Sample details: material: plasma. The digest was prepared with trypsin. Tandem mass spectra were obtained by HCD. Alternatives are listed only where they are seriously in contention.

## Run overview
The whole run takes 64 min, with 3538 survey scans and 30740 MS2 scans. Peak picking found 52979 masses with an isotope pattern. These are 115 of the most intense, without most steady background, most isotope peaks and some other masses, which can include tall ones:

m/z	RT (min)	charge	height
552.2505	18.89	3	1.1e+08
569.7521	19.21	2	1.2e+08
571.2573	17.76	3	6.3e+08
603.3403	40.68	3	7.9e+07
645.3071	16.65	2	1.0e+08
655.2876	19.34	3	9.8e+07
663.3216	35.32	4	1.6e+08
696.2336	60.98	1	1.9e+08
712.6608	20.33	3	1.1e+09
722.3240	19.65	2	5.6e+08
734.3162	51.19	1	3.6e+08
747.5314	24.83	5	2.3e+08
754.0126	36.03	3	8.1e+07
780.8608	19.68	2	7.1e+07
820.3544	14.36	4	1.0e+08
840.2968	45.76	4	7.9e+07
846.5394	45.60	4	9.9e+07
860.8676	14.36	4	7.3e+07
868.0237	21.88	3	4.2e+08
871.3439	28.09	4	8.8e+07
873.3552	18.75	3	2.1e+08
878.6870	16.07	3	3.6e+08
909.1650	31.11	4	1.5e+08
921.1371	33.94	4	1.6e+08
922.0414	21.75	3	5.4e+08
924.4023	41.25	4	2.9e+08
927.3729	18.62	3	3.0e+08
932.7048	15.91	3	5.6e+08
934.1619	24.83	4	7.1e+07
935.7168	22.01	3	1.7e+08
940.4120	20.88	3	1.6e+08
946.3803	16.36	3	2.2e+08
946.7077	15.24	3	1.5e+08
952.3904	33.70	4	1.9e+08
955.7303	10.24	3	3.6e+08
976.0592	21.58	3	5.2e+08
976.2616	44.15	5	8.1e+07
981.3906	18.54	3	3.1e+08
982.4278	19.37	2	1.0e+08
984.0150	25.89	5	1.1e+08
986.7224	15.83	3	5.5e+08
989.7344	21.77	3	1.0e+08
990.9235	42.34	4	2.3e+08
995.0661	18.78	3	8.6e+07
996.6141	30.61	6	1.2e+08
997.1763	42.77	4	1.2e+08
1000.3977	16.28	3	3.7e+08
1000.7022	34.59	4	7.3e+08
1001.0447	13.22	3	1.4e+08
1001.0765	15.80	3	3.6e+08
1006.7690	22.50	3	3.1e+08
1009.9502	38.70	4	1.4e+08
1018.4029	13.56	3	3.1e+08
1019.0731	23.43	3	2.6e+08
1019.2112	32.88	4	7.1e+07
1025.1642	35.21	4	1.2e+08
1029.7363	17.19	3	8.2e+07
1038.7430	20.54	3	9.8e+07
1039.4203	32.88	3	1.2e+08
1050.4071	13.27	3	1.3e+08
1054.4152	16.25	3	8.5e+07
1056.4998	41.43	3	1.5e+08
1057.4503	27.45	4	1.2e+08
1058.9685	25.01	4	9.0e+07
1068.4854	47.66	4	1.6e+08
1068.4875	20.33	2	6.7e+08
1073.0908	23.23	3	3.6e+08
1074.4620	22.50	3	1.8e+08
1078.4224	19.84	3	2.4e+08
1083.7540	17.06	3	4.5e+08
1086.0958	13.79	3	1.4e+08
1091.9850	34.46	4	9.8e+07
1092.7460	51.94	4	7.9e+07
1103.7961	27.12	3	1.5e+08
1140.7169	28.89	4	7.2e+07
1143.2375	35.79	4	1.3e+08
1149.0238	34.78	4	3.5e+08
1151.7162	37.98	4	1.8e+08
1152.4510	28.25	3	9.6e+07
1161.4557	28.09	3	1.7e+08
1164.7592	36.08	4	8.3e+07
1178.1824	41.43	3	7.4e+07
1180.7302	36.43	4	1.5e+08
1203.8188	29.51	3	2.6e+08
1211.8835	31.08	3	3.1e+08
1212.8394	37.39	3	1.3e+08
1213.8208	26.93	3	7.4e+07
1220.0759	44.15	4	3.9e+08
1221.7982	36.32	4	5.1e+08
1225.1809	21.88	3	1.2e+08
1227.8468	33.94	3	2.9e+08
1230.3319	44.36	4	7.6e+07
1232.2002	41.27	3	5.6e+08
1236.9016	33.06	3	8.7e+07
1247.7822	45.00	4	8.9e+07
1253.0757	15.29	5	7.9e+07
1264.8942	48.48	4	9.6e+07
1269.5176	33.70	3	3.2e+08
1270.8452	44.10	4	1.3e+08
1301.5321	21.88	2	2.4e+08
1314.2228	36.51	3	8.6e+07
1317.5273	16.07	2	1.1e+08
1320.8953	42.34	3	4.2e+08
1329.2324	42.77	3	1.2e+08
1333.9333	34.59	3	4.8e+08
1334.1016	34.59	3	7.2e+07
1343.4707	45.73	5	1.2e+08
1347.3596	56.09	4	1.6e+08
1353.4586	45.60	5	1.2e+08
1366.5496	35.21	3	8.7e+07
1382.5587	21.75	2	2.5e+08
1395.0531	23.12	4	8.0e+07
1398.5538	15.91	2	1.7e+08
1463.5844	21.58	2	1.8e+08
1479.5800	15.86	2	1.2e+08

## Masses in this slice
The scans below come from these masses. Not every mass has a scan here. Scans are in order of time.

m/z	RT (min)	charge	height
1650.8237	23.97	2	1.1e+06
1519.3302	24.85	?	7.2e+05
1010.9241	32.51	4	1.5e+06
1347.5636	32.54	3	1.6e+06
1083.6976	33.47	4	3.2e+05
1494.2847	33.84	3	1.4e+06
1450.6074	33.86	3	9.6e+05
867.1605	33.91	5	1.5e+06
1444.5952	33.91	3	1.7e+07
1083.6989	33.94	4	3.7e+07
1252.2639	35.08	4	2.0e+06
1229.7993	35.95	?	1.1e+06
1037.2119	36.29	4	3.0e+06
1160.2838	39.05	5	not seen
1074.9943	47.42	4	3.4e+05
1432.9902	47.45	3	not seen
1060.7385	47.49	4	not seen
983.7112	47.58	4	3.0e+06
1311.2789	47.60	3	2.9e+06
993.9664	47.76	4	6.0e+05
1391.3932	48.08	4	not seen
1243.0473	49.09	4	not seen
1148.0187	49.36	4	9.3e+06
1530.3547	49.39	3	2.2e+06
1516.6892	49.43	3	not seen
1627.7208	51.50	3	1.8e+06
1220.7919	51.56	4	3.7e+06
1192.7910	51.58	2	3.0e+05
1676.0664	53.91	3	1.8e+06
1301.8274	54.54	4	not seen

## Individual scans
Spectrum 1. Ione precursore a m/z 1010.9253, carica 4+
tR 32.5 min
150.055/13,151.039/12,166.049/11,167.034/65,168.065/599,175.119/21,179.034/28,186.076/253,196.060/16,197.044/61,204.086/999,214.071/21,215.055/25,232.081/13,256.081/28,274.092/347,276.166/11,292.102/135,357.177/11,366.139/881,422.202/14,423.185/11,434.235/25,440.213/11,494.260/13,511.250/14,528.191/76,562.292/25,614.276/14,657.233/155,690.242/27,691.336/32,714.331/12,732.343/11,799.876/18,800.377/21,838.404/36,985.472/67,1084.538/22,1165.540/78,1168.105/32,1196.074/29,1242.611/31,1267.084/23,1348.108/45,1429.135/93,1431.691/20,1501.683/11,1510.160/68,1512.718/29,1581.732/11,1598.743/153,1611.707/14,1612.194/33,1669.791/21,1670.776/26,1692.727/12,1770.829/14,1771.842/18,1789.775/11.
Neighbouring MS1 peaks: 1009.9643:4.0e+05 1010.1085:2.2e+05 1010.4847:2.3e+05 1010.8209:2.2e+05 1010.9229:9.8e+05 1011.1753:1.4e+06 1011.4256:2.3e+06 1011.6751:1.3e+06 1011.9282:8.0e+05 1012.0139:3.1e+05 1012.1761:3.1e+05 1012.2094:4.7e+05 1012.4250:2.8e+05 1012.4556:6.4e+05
Call: EN[Glycan:HexNAc4Hex5NeuAc1]LTAPGSDSAVFFEQGTTR, probability 90%
Assignments:
mz,ion
168.065,HexNAc-2H2O
175.119,y1
186.076,HexNAc-H2O
204.086,HexNAc
274.092,NeuAc-H2O
276.166,y2
292.102,NeuAc
357.177,b3
366.139,HexHexNAc
434.235,y4
440.213,b4-H2O
511.250,b5-H2O
528.191,Hex2HexNAc
562.292,y5
657.233,HexHexNAcNeuAc
691.336,y6
714.331,y13-NH3^2
799.876,y15^2
800.377,y15^2+i
838.404,y7
985.472,y8
1084.538,y9
1165.540,Y1^2
1242.611,y11
1267.084,Y2^2
1348.108,Y3^2
1429.135,Y4^2
1501.683,y14
1510.160,Y5^2
1598.743,y15
1669.791,y16
1770.829,y17
1771.842,y17+i

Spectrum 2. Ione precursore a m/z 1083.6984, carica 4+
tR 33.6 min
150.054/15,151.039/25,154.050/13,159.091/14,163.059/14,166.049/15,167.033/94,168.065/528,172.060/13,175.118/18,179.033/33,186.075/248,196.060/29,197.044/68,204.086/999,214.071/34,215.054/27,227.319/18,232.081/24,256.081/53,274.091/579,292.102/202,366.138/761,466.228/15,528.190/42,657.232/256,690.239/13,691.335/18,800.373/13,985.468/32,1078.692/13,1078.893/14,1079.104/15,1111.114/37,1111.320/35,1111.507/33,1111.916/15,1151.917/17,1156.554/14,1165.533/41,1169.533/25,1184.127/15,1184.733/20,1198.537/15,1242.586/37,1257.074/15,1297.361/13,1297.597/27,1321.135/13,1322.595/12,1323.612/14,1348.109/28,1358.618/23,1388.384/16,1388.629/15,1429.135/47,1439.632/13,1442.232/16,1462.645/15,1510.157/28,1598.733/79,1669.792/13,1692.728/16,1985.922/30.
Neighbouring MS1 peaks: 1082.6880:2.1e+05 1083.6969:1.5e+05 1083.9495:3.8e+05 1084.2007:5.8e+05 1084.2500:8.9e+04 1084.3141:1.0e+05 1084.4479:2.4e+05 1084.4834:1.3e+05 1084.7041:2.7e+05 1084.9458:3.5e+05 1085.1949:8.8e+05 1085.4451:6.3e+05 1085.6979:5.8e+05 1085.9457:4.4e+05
Call: EN[Glycan:HexNAc4Hex5NeuAc2]LTAPGSDSAVFFEQGTTR, probability 90%
Assignments:
mz,ion
168.065,HexNAc-2H2O
175.118,y1
186.075,HexNAc-H2O
204.086,HexNAc
274.091,NeuAc-H2O
292.102,NeuAc
366.138,HexHexNAc
528.190,Hex2HexNAc
657.232,HexHexNAcNeuAc
691.335,y6
985.468,y8
1165.533,Y1^2
1348.109,Y3^2
1429.135,Y4^2
1510.157,Y5^2
1598.733,y15
1669.792,y16

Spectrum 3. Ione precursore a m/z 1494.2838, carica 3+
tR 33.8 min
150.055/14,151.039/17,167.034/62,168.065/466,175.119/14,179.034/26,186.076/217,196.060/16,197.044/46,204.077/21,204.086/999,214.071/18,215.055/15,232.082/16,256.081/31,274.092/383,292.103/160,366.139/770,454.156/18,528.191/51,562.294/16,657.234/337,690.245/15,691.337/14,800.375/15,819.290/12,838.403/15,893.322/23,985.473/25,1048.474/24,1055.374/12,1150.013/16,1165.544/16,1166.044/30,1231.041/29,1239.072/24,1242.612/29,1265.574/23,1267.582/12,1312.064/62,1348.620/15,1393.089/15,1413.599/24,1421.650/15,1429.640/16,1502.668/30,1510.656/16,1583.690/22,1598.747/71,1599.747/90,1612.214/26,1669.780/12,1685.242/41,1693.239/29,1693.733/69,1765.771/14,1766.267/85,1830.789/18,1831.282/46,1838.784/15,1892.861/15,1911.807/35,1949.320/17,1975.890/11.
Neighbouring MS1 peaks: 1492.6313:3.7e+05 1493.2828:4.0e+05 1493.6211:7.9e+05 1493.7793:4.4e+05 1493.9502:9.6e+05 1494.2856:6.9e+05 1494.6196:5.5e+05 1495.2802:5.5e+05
Call: not identified

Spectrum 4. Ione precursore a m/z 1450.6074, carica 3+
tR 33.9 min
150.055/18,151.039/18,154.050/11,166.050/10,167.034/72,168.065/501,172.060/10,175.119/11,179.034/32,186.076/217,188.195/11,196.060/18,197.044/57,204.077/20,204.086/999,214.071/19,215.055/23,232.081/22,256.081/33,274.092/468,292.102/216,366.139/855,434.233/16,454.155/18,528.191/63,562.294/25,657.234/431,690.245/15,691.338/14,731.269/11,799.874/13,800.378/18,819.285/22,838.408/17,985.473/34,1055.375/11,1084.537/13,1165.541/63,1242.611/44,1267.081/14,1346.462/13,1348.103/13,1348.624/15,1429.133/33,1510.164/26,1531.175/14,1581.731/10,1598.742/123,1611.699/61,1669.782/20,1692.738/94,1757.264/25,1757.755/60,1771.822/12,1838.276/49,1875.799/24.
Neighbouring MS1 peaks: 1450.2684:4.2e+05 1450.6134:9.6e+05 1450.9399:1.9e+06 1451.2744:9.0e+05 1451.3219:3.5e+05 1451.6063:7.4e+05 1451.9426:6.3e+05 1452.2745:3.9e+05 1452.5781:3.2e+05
Call: ENLTAPGSDSAVFFEQGTTR plus an N-glycan near 2223 Da; its composition is open, probability 90%
Assignments:
mz,ion
168.065,HexNAc-2H2O
175.119,y1
186.076,HexNAc-H2O
204.086,HexNAc
366.139,HexHexNAc
434.233,y4
528.191,Hex2HexNAc
562.294,y5
691.338,y6
799.874,y15^2
800.378,y15^2+i
838.408,y7
985.473,y8
1084.537,y9
1165.541,Y1^2
1242.611,y11
1267.081,Y2^2
1348.103,Y3^2
1429.133,Y4^2
1510.164,Y5^2
1598.742,y15
1669.782,y16

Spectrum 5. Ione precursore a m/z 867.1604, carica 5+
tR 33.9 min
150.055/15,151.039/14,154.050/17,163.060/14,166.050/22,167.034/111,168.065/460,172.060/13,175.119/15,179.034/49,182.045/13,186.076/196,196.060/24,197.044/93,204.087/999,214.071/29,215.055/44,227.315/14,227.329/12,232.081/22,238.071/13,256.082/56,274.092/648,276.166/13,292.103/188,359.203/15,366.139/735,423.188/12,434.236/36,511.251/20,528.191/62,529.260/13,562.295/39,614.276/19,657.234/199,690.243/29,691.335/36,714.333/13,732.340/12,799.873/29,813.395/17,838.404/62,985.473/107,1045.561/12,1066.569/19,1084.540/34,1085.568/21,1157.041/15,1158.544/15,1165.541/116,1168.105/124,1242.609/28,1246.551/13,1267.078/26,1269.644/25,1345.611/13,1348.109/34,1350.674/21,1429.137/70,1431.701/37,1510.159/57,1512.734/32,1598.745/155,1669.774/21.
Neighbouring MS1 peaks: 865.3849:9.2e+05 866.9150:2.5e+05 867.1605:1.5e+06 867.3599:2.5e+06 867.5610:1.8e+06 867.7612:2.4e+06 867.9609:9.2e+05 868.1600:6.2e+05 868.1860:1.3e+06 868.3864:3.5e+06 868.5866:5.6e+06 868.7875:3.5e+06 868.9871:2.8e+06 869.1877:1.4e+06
Call: EN[Glycan:HexNAc4Hex5NeuAc2]LTAPGSDSAVFFEQGTTR, probability 90%
Assignments:
mz,ion
168.065,HexNAc-2H2O
175.119,y1
186.076,HexNAc-H2O
204.087,HexNAc
274.092,NeuAc-H2O
276.166,y2
292.103,NeuAc
359.203,y3-H2O
366.139,HexHexNAc
434.236,y4
511.251,b5-H2O
528.191,Hex2HexNAc
529.260,b5
562.295,y5
657.234,HexHexNAcNeuAc
691.335,y6
799.873,y15^2
838.404,y7
985.473,y8
1084.540,y9
1165.541,Y1^2
1242.609,y11
1267.078,Y2^2
1348.109,Y3^2
1429.137,Y4^2
1510.159,Y5^2
1598.745,y15
1669.774,y16

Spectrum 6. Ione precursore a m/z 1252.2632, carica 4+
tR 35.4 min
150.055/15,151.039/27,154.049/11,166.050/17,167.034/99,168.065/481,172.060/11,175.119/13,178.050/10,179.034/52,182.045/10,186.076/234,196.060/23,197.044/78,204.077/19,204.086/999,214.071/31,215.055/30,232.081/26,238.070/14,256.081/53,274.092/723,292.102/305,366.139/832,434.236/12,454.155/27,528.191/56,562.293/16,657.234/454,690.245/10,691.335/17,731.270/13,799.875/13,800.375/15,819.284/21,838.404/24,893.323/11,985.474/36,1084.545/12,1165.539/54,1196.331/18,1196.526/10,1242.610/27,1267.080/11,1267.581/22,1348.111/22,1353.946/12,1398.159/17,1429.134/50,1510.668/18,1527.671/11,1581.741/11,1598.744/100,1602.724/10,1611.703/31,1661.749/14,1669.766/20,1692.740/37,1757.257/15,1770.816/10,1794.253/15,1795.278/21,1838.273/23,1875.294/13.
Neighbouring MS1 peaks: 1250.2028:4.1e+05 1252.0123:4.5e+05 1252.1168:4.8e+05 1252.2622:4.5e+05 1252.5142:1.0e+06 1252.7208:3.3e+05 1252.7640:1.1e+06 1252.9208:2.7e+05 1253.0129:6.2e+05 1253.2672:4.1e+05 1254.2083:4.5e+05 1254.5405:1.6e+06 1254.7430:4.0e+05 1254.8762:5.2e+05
Call: ENLTAPGSDSAVFFEQGTTR with an N-glycan of about 2879 Da, composition not settled, probability 90%
Assignments:
mz,ion
168.065,HexNAc-2H2O
175.119,y1
186.076,HexNAc-H2O
204.086,HexNAc
274.092,NeuAc-H2O
292.102,NeuAc
366.139,HexHexNAc
434.236,y4
528.191,Hex2HexNAc
562.293,y5
657.234,HexHexNAcNeuAc
691.335,y6
799.875,y15^2
800.375,y15^2+i
838.404,y7
985.474,y8
1084.545,y9
1165.539,Y1^2
1242.610,y11
1267.080,Y2^2
1267.581,Y2^2+i
1348.111,Y3^2
1429.134,Y4^2
1598.744,y15
1669.766,y16
1770.816,y17

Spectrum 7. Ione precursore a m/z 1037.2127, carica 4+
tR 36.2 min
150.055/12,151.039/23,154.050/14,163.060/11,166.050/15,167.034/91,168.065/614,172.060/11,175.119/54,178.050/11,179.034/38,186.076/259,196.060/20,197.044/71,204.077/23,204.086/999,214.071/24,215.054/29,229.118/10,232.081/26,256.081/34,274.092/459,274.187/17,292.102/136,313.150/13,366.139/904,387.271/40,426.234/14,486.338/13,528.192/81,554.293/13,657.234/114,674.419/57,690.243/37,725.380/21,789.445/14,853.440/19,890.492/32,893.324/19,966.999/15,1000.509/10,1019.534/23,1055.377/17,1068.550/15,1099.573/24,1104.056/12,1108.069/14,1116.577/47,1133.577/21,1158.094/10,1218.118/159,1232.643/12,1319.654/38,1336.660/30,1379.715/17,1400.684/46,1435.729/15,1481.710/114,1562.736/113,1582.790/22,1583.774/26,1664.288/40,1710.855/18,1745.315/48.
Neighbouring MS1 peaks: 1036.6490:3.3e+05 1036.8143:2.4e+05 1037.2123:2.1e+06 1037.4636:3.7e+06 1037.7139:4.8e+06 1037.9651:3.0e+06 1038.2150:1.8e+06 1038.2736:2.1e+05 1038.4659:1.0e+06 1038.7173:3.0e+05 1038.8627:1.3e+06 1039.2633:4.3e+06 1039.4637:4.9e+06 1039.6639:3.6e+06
Call: LDAPTNLQFVN[Glycan:HexNAc4Hex5NeuAc1]ETDSTVLVR, probability 90%
Assignments:
mz,ion
168.065,HexNAc-2H2O
175.119,y1
186.076,HexNAc-H2O
204.086,HexNAc
229.118,b2
274.092,NeuAc-H2O
274.187,y2
292.102,NeuAc
313.150,int. PTN
366.139,HexHexNAc
387.271,y3
426.234,int. PTNL
486.338,y4
528.192,Hex2HexNAc
554.293,int. PTNLQ
657.234,HexHexNAcNeuAc
674.419,y6
725.380,b7
789.445,y7
853.440,b8
890.492,y8
966.999,y17^2
1000.509,b9
1019.534,y9
1099.573,b10
1116.577,Y0^2
1133.577,y10
1218.118,Y1^2
1232.643,y11
1319.654,Y2^2
1379.715,y12
1400.684,Y3^2
1481.710,Y4^2
1562.736,Y5^2

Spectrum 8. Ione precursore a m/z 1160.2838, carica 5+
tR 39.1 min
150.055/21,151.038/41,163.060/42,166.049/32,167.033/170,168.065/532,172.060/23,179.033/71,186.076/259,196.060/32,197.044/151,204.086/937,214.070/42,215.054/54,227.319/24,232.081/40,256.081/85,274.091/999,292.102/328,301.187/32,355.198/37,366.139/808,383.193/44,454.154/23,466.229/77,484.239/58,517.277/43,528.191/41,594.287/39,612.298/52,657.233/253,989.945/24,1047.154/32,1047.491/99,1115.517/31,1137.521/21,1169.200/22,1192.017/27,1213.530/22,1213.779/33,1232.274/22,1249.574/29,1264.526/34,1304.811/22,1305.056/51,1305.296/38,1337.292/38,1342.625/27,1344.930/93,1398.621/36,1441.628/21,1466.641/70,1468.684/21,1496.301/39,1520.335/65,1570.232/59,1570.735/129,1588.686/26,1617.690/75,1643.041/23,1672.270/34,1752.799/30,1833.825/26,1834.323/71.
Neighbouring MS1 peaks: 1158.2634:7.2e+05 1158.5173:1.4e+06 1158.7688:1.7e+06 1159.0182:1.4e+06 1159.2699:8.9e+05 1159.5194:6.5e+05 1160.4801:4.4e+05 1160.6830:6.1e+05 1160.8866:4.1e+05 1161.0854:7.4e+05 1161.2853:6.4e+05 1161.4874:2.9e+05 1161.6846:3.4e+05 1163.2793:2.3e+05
Call: unknown

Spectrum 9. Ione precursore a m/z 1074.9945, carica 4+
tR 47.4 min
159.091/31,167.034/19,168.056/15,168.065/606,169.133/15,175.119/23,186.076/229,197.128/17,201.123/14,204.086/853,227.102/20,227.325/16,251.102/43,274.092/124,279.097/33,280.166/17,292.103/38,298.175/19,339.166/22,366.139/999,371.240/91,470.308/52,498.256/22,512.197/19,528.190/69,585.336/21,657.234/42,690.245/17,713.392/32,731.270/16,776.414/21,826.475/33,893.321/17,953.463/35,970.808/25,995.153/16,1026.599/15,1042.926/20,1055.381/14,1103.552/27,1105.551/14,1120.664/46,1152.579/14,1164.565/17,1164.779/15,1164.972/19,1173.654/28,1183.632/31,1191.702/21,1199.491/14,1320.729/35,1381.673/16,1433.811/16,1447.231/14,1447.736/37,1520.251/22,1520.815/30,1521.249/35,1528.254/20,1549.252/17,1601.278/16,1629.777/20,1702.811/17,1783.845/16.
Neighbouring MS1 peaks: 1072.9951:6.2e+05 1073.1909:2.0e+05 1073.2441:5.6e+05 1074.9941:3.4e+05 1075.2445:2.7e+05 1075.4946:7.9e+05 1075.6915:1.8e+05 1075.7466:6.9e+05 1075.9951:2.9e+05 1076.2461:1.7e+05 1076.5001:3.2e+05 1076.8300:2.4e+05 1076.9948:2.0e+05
Call: VSNQTLSLFFTVLQDVPVR carrying about 2134 Da of N-glycan of unsettled composition, probability 90%
Assignments:
mz,ion
168.065,HexNAc-2H2O
169.133,int. VP-CO
175.119,y1
186.076,HexNAc-H2O
197.128,int. VP
201.123,int. LS
204.086,HexNAc
366.139,HexHexNAc
371.240,y3
470.308,y4
512.197,HexHexNAcFuc
528.190,Hex2HexNAc
585.336,y5
713.392,y6
826.475,y7
1026.599,y9
1173.654,y10
1183.632,Y1^2
1320.729,y11
1433.811,y12
1447.231,Y4^2
1447.736,Y4^2+i
1528.254,Y5^2

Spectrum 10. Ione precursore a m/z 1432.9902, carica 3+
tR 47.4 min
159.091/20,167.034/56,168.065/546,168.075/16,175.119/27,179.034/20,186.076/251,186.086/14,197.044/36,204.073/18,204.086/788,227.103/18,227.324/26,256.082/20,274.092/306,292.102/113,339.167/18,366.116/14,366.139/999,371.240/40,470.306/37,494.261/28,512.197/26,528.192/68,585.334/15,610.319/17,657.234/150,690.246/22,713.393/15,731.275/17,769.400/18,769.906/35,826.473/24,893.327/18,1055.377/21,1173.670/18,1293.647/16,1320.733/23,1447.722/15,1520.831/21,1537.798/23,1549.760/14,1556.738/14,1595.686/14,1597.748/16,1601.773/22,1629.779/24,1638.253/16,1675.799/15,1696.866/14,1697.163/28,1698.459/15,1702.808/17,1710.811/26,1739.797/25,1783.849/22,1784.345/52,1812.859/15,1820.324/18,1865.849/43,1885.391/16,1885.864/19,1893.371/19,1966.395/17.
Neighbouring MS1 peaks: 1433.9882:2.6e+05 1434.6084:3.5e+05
Call: not identified

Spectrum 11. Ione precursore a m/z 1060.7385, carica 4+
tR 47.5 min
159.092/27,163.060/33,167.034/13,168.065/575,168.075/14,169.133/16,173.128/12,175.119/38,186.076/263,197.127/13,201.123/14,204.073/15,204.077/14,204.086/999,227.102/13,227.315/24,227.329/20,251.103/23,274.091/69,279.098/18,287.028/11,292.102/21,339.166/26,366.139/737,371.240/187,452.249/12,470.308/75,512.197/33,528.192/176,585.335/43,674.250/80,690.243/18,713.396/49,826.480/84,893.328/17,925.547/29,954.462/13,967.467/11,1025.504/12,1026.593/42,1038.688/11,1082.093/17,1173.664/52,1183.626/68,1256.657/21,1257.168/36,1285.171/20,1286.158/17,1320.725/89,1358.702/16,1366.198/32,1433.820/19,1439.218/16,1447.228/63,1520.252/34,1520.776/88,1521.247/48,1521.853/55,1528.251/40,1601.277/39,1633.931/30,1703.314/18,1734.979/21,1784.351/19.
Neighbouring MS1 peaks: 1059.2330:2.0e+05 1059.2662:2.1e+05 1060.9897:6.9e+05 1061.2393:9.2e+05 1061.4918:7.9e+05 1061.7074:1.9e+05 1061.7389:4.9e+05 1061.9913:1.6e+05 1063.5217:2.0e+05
Call: VSNQTLSLFFTVLQDVPVR with an N-glycan of about 2077 Da, composition not settled, probability 90%
Assignments:
mz,ion
168.065,HexNAc-2H2O
169.133,int. VP-CO
173.128,int. LS-CO
175.119,y1
186.076,HexNAc-H2O
197.127,int. VP
201.123,int. LS
204.086,HexNAc
366.139,HexHexNAc
371.240,y3
470.308,y4
512.197,HexHexNAcFuc
528.192,Hex2HexNAc
585.335,y5
713.396,y6
826.480,y7
925.547,y8
1026.593,y9
1082.093,Y0^2
1173.664,y10
1183.626,Y1^2
1256.657,Y1+Fuc^2
1257.168,Y1+Fuc^2+i
1285.171,Y2^2
1320.725,y11
1366.198,Y3^2
1433.820,y12
1447.228,Y4^2
1528.251,Y5^2
1633.931,y14
1734.979,y15

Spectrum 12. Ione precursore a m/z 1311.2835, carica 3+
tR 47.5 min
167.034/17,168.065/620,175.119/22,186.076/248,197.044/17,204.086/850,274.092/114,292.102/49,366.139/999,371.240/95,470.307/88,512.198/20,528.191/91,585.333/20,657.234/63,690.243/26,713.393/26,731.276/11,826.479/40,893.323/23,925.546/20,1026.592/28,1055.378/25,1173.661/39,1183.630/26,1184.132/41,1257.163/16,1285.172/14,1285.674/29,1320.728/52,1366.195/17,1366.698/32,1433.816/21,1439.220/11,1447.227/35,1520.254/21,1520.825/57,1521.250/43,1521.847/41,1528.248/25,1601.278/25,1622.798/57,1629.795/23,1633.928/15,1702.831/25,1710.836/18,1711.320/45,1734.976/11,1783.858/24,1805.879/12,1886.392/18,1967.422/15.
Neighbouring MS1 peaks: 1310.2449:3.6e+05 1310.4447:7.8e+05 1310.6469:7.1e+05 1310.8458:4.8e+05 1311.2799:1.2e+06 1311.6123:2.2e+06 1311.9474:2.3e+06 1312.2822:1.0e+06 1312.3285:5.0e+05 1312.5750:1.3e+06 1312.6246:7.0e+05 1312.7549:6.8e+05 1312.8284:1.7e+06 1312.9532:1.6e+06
Call: VSNQTLSLFFTVLQDVPVR plus an N-glycan near 1769 Da; its composition is open, probability 90%
Assignments:
mz,ion
168.065,HexNAc-2H2O
175.119,y1
186.076,HexNAc-H2O
204.086,HexNAc
366.139,HexHexNAc
371.240,y3
470.307,y4
512.198,HexHexNAcFuc
528.191,Hex2HexNAc
585.333,y5
713.393,y6
826.479,y7
925.546,y8
1026.592,y9
1173.661,y10
1183.630,Y1^2
1184.132,Y1^2+i
1285.172,Y2^2
1285.674,Y2^2+i
1320.728,y11
1366.195,Y3^2
1366.698,Y3^2+i
1433.816,y12
1447.227,Y4^2
1528.248,Y5^2
1633.928,y14
1734.976,y15

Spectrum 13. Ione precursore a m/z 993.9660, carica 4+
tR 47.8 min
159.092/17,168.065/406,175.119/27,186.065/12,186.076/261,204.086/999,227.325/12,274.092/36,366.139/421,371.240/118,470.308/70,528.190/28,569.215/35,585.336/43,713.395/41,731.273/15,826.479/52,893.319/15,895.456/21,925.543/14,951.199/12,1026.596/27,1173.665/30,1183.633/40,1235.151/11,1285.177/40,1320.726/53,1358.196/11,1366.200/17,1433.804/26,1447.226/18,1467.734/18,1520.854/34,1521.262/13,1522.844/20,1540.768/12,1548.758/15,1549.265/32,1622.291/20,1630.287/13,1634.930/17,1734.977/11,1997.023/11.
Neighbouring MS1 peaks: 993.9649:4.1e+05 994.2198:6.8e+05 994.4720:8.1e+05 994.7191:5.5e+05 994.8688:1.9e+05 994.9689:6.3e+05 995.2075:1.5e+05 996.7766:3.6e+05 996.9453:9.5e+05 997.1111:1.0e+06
Call: VSNQTLSLFFTVLQDVPVR with an N-glycan of about 1810 Da, composition not settled, probability 90%
Assignments:
mz,ion
168.065,HexNAc-2H2O
175.119,y1
186.076,HexNAc-H2O
204.086,HexNAc
366.139,HexHexNAc
371.240,y3
470.308,y4
528.190,Hex2HexNAc
585.336,y5
713.395,y6
826.479,y7
925.543,y8
1026.596,y9
1173.665,y10
1183.633,Y1^2
1285.177,Y2^2
1320.726,y11
1358.196,Y2+Fuc^2
1366.200,Y3^2
1433.804,y12
1447.226,Y4^2
1520.854,y13
1734.977,y15

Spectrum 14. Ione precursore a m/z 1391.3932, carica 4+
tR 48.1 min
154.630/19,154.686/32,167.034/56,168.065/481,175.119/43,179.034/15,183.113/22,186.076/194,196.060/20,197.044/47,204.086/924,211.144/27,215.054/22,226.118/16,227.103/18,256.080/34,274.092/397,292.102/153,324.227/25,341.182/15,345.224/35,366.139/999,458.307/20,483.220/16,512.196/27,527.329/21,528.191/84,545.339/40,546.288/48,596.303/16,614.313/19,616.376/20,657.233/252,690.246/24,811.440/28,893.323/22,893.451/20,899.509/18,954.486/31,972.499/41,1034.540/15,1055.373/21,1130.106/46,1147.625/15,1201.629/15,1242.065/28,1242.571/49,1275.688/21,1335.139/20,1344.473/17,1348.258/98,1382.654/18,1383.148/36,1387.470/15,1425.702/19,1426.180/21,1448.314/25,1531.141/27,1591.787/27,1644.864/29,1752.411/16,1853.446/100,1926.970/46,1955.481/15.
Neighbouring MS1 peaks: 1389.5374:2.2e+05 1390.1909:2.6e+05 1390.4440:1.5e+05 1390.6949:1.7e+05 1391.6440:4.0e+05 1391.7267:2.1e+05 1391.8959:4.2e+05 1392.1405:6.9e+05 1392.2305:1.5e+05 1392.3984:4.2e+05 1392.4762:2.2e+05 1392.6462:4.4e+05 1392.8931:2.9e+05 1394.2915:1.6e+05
Call: unidentified

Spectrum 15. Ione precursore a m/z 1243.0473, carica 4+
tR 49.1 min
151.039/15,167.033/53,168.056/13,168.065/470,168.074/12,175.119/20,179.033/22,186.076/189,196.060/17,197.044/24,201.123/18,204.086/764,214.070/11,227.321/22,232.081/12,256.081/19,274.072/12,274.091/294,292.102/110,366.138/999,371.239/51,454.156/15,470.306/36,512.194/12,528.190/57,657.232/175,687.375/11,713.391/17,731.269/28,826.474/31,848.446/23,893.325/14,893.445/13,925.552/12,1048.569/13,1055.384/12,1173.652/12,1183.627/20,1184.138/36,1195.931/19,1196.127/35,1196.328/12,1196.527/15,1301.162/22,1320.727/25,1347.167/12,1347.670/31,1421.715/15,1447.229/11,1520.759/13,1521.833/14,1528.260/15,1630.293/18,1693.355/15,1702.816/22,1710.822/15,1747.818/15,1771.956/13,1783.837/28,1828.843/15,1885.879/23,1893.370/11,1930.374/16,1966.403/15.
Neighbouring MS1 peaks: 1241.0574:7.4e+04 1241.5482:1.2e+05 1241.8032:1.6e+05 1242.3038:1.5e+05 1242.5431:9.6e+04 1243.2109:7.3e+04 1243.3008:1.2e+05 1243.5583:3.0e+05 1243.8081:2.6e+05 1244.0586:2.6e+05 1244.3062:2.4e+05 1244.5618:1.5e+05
Call: VSN[Glycan:HexNAc4Hex6Fuc1NeuAc3]QTLSLFFTVLQDVPVR as its M+2 isotope, probability 90%
Assignments:
mz,ion
168.065,HexNAc-2H2O
175.119,y1
186.076,HexNAc-H2O
201.123,int. LS
204.086,HexNAc
274.091,NeuAc-H2O
292.102,NeuAc
366.138,HexHexNAc
371.239,y3
470.306,y4
512.194,HexHexNAcFuc
528.190,Hex2HexNAc
657.232,HexHexNAcNeuAc
713.391,y6
826.474,y7
1173.652,y10
1183.627,Y1^2
1184.138,Y1^2+i
1320.727,y11
1447.229,Y4^2
1528.260,Y5^2

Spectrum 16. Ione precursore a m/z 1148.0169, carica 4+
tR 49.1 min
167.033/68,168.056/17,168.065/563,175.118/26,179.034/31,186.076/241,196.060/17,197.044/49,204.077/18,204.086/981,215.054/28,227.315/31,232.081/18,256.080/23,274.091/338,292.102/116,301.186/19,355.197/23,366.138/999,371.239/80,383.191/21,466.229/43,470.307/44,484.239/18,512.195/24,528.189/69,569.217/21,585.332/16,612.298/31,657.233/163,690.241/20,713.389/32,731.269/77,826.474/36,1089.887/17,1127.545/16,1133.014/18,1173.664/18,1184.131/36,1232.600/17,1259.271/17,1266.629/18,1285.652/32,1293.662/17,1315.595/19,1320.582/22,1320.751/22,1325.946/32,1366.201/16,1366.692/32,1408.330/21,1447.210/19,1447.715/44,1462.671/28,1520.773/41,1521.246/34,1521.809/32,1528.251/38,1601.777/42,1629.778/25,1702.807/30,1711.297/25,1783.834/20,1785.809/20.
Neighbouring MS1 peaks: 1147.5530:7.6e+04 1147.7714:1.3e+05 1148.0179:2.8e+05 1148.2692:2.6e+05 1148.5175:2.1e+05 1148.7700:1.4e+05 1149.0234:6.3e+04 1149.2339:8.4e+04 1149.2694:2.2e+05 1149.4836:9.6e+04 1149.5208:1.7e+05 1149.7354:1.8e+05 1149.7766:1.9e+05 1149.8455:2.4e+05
Call: VSN[Glycan:HexNAc5Hex6Fuc1NeuAc1]QTLSLFFTVLQDVPVR as its M+1 isotope, probability 90%
Assignments:
mz,ion
168.065,HexNAc-2H2O
175.118,y1
186.076,HexNAc-H2O
204.086,HexNAc
274.091,NeuAc-H2O
292.102,NeuAc
366.138,HexHexNAc
371.239,y3
470.307,y4
512.195,HexHexNAcFuc
528.189,Hex2HexNAc
585.332,y5
657.233,HexHexNAcNeuAc
713.389,y6
826.474,y7
1173.664,y10
1366.201,Y3^2
1366.692,Y3^2+i
1447.210,Y4^2
1447.715,Y4^2+i
1528.251,Y5^2

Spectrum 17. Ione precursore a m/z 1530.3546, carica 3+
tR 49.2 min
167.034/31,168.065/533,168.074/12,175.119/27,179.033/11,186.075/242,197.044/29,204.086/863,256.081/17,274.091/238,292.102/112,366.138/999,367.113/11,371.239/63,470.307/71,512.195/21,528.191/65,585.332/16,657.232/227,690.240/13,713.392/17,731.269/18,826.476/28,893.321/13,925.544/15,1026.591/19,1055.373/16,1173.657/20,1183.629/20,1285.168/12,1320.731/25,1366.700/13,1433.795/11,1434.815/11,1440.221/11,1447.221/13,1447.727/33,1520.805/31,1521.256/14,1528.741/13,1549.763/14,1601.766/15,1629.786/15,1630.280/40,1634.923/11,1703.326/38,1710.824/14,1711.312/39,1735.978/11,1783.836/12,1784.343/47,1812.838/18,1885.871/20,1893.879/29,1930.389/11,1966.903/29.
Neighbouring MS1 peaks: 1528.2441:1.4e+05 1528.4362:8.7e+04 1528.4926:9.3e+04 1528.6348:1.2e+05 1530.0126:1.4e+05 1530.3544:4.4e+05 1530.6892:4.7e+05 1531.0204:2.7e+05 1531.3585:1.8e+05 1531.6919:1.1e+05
Call: VSN[Glycan:HexNAc5Hex6Fuc1NeuAc1]QTLSLFFTVLQDVPVR as its M+1 isotope, probability 90%
Assignments:
mz,ion
168.065,HexNAc-2H2O
175.119,y1
186.075,HexNAc-H2O
204.086,HexNAc
274.091,NeuAc-H2O
292.102,NeuAc
366.138,HexHexNAc
371.239,y3
470.307,y4
512.195,HexHexNAcFuc
528.191,Hex2HexNAc
585.332,y5
657.232,HexHexNAcNeuAc
713.392,y6
826.476,y7
925.544,y8
1026.591,y9
1173.657,y10
1183.629,Y1^2
1285.168,Y2^2
1320.731,y11
1447.221,Y4^2
1447.727,Y4^2+i

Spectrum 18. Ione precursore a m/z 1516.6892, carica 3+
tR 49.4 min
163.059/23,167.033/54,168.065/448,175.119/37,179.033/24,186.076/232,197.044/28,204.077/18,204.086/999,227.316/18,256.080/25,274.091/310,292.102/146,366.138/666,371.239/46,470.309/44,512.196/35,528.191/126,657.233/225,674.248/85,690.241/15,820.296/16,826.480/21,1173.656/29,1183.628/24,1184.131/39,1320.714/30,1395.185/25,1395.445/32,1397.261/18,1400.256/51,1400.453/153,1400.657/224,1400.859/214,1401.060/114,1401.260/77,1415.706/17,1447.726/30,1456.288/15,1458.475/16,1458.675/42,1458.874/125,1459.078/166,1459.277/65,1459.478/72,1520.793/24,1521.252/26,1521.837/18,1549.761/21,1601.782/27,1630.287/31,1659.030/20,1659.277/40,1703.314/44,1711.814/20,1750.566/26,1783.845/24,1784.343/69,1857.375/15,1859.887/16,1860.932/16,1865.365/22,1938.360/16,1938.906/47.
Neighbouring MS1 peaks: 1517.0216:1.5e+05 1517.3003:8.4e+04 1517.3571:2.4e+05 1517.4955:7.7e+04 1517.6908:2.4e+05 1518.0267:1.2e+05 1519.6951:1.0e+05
Call: no reliable match

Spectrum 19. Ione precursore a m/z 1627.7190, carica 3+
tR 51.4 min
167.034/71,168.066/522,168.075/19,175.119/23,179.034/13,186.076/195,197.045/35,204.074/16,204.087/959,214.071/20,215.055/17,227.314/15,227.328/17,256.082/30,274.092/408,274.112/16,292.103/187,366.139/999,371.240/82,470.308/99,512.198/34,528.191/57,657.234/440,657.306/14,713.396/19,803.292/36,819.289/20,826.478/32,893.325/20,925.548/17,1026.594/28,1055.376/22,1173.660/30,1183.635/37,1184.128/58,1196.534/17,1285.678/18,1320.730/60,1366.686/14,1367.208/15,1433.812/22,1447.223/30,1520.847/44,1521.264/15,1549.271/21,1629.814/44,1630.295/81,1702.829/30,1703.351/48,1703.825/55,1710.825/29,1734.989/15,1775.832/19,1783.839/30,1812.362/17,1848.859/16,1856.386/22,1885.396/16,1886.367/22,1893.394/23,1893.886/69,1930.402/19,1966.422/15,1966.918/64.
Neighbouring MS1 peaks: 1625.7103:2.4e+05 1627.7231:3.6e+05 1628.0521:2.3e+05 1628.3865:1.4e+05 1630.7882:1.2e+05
Call: VSN[Glycan:HexNAc5Hex6Fuc1NeuAc2]QTLSLFFTVLQDVPVR as its M+2 isotope, probability 90%
Assignments:
mz,ion
168.066,HexNAc-2H2O
175.119,y1
186.076,HexNAc-H2O
204.087,HexNAc
274.092,NeuAc-H2O
292.103,NeuAc
366.139,HexHexNAc
371.240,y3
470.308,y4
512.198,HexHexNAcFuc
528.191,Hex2HexNAc
657.234,HexHexNAcNeuAc
713.396,y6
826.478,y7
925.548,y8
1026.594,y9
1173.660,y10
1183.635,Y1^2
1184.128,Y1^2+i
1320.730,y11
1433.812,y12
1447.223,Y4^2
1520.847,y13
1734.989,y15

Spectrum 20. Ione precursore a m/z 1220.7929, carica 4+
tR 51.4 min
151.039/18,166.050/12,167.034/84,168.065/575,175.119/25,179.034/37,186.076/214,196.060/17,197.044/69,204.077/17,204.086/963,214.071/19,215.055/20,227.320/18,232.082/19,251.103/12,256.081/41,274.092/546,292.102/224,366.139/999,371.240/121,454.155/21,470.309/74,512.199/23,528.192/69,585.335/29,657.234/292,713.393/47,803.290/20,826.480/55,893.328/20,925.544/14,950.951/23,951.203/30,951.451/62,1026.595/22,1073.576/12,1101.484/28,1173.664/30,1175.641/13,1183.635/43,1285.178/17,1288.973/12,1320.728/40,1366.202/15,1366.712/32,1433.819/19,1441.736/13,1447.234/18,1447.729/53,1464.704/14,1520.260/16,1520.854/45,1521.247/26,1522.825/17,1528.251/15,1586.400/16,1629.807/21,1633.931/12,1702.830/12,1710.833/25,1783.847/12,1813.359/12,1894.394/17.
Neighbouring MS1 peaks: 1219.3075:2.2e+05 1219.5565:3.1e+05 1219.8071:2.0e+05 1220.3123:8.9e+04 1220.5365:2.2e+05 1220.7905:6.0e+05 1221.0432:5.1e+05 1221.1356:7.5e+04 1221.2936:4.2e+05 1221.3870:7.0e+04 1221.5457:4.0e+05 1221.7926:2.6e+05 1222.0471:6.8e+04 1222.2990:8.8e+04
Call: VSN[Glycan:HexNAc5Hex6Fuc1NeuAc2]QTLSLFFTVLQDVPVR as its M+1 isotope, probability 90%
Assignments:
mz,ion
168.065,HexNAc-2H2O
175.119,y1
186.076,HexNAc-H2O
204.086,HexNAc
274.092,NeuAc-H2O
292.102,NeuAc
366.139,HexHexNAc
371.240,y3
470.309,y4
512.199,HexHexNAcFuc
528.192,Hex2HexNAc
585.335,y5
657.234,HexHexNAcNeuAc
713.393,y6
826.480,y7
925.544,y8
1026.595,y9
1173.664,y10
1183.635,Y1^2
1285.178,Y2^2
1320.728,y11
1366.202,Y3^2
1366.712,Y3^2+i
1433.819,y12
1447.234,Y4^2
1447.729,Y4^2+i
1520.854,y13
1528.251,Y5^2
1633.931,y14

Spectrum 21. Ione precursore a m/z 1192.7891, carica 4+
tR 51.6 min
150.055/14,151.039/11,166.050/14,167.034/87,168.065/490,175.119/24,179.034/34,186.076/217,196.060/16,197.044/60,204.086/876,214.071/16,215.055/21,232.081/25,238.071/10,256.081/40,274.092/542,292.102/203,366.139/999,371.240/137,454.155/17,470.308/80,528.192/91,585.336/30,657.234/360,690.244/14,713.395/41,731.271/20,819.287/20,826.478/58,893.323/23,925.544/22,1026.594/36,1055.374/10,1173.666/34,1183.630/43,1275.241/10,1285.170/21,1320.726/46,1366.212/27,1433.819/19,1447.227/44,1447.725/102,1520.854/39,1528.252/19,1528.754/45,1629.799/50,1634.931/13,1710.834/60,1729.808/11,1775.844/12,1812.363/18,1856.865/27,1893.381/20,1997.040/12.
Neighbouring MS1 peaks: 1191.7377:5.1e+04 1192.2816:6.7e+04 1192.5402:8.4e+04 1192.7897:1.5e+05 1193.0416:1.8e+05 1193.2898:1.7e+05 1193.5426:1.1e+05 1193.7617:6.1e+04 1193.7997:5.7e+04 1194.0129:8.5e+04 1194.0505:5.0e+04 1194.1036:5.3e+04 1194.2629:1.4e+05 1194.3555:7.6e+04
Call: VSN[Glycan:HexNAc5Hex8NeuAc1]QTLSLFFTVLQDVPVR as its M+2 isotope, probability 90%
Assignments:
mz,ion
168.065,HexNAc-2H2O
175.119,y1
186.076,HexNAc-H2O
204.086,HexNAc
274.092,NeuAc-H2O
292.102,NeuAc
366.139,HexHexNAc
371.240,y3
470.308,y4
528.192,Hex2HexNAc
585.336,y5
657.234,HexHexNAcNeuAc
713.395,y6
826.478,y7
925.544,y8
1026.594,y9
1173.666,y10
1183.630,Y1^2
1285.170,Y2^2
1320.726,y11
1366.212,Y3^2
1433.819,y12
1447.227,Y4^2
1447.725,Y4^2+i
1520.854,y13
1528.252,Y5^2
1528.754,Y5^2+i

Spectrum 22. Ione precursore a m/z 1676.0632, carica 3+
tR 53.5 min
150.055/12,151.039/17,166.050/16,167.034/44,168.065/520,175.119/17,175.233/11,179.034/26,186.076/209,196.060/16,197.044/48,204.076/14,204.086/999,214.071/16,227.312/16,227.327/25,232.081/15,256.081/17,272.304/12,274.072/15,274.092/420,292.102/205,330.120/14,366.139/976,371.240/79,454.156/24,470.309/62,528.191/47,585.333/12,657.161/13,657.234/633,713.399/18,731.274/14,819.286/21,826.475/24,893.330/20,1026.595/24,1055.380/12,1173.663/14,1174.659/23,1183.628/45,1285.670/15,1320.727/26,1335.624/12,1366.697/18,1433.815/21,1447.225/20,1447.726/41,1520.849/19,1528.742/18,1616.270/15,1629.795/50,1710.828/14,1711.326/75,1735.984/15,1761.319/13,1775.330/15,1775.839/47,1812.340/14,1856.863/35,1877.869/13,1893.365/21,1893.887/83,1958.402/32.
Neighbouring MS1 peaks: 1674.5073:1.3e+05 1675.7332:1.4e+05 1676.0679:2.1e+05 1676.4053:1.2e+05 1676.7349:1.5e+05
Call: VSN[Glycan:HexNAc5Hex6NeuAc3]QTLSLFFTVLQDVPVR as its M+2 isotope, probability 90%
Assignments:
mz,ion
168.065,HexNAc-2H2O
175.119,y1
186.076,HexNAc-H2O
204.086,HexNAc
274.092,NeuAc-H2O
292.102,NeuAc
366.139,HexHexNAc
371.240,y3
470.309,y4
528.191,Hex2HexNAc
585.333,y5
657.234,HexHexNAcNeuAc
713.399,y6
826.475,y7
1026.595,y9
1173.663,y10
1174.659,y10+i
1183.628,Y1^2
1320.727,y11
1433.815,y12
1447.225,Y4^2
1447.726,Y4^2+i
1520.849,y13

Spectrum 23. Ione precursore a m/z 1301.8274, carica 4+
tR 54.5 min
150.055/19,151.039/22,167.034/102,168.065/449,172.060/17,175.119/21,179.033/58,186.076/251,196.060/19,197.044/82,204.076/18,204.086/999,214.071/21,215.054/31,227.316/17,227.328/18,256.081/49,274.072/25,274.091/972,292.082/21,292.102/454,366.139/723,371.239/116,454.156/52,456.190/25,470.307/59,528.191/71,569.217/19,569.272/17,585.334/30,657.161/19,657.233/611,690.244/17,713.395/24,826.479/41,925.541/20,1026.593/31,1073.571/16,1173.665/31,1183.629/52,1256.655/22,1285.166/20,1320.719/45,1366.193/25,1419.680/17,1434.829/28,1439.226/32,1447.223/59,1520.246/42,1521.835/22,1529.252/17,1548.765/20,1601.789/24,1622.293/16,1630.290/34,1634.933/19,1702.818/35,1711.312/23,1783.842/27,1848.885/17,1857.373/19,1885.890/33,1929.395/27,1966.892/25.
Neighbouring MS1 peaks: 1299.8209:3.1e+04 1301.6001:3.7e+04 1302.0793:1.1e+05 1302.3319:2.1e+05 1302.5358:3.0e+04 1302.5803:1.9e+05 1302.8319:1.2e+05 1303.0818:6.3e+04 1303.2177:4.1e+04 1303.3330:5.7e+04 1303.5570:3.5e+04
Call: VSN[Glycan:HexNAc5Hex8Fuc1NeuAc2]QTLSLFFTVLQDVPVR as its M+1 isotope, probability 90%
Assignments:
mz,ion
168.065,HexNAc-2H2O
175.119,y1
186.076,HexNAc-H2O
204.086,HexNAc
274.091,NeuAc-H2O
292.102,NeuAc
366.139,HexHexNAc
371.239,y3
470.307,y4
528.191,Hex2HexNAc
585.334,y5
657.233,HexHexNAcNeuAc
713.395,y6
826.479,y7
925.541,y8
1026.593,y9
1173.665,y10
1183.629,Y1^2
1256.655,Y1+Fuc^2
1285.166,Y2^2
1320.719,y11
1366.193,Y3^2
1447.223,Y4^2

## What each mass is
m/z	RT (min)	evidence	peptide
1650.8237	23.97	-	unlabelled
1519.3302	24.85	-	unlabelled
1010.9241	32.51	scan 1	EN[Glycan:HexNAc4Hex5NeuAc1]LTAPGSDSAVFFEQGTTR
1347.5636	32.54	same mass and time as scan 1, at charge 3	EN[Glycan:HexNAc4Hex5NeuAc1]LTAPGSDSAVFFEQGTTR
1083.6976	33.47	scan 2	EN[Glycan:HexNAc4Hex5NeuAc2]LTAPGSDSAVFFEQGTTR
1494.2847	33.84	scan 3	unlabelled
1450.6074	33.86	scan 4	ENLTAPGSDSAVFFEQGTTR plus an N-glycan near 2223 Da; its composition is open
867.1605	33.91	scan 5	EN[Glycan:HexNAc4Hex5NeuAc2]LTAPGSDSAVFFEQGTTR
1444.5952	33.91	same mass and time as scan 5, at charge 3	EN[Glycan:HexNAc4Hex5NeuAc2]LTAPGSDSAVFFEQGTTR
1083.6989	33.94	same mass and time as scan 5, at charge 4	EN[Glycan:HexNAc4Hex5NeuAc2]LTAPGSDSAVFFEQGTTR
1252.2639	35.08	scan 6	ENLTAPGSDSAVFFEQGTTR carrying about 2879 Da of N-glycan of unsettled composition
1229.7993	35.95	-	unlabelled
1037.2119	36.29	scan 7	LDAPTNLQFVN[Glycan:HexNAc4Hex5NeuAc1]ETDSTVLVR
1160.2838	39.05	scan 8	unlabelled
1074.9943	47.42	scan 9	VSNQTLSLFFTVLQDVPVR, glycosylated (about 2134 Da of glycan, composition uncertain)
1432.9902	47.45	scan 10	unlabelled
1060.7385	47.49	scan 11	VSNQTLSLFFTVLQDVPVR with an N-glycan of about 2077 Da, composition not settled
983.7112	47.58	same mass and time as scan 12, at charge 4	VSNQTLSLFFTVLQDVPVR with an N-glycan of about 1769 Da, composition not settled
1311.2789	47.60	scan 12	VSNQTLSLFFTVLQDVPVR, glycosylated (about 1769 Da of glycan, composition uncertain)
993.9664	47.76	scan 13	VSNQTLSLFFTVLQDVPVR with an N-glycan of about 1810 Da, composition not settled
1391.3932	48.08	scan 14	unlabelled
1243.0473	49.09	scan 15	VSN[Glycan:HexNAc4Hex6Fuc1NeuAc3]QTLSLFFTVLQDVPVR as its M+2 isotope
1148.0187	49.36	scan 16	VSN[Glycan:HexNAc5Hex6Fuc1NeuAc1]QTLSLFFTVLQDVPVR as its M+1 isotope
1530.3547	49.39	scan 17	VSN[Glycan:HexNAc5Hex6Fuc1NeuAc1]QTLSLFFTVLQDVPVR as its M+1 isotope
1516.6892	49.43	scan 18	unlabelled
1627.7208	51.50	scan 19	VSN[Glycan:HexNAc5Hex6Fuc1NeuAc2]QTLSLFFTVLQDVPVR as its M+2 isotope
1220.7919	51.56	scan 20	VSN[Glycan:HexNAc5Hex6Fuc1NeuAc2]QTLSLFFTVLQDVPVR as its M+1 isotope
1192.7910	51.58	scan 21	VSN[Glycan:HexNAc5Hex8NeuAc1]QTLSLFFTVLQDVPVR as its M+2 isotope
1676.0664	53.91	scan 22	VSN[Glycan:HexNAc5Hex6NeuAc3]QTLSLFFTVLQDVPVR as its M+2 isotope
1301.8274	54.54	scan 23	VSN[Glycan:HexNAc5Hex8Fuc1NeuAc2]QTLSLFFTVLQDVPVR as its M+1 isotope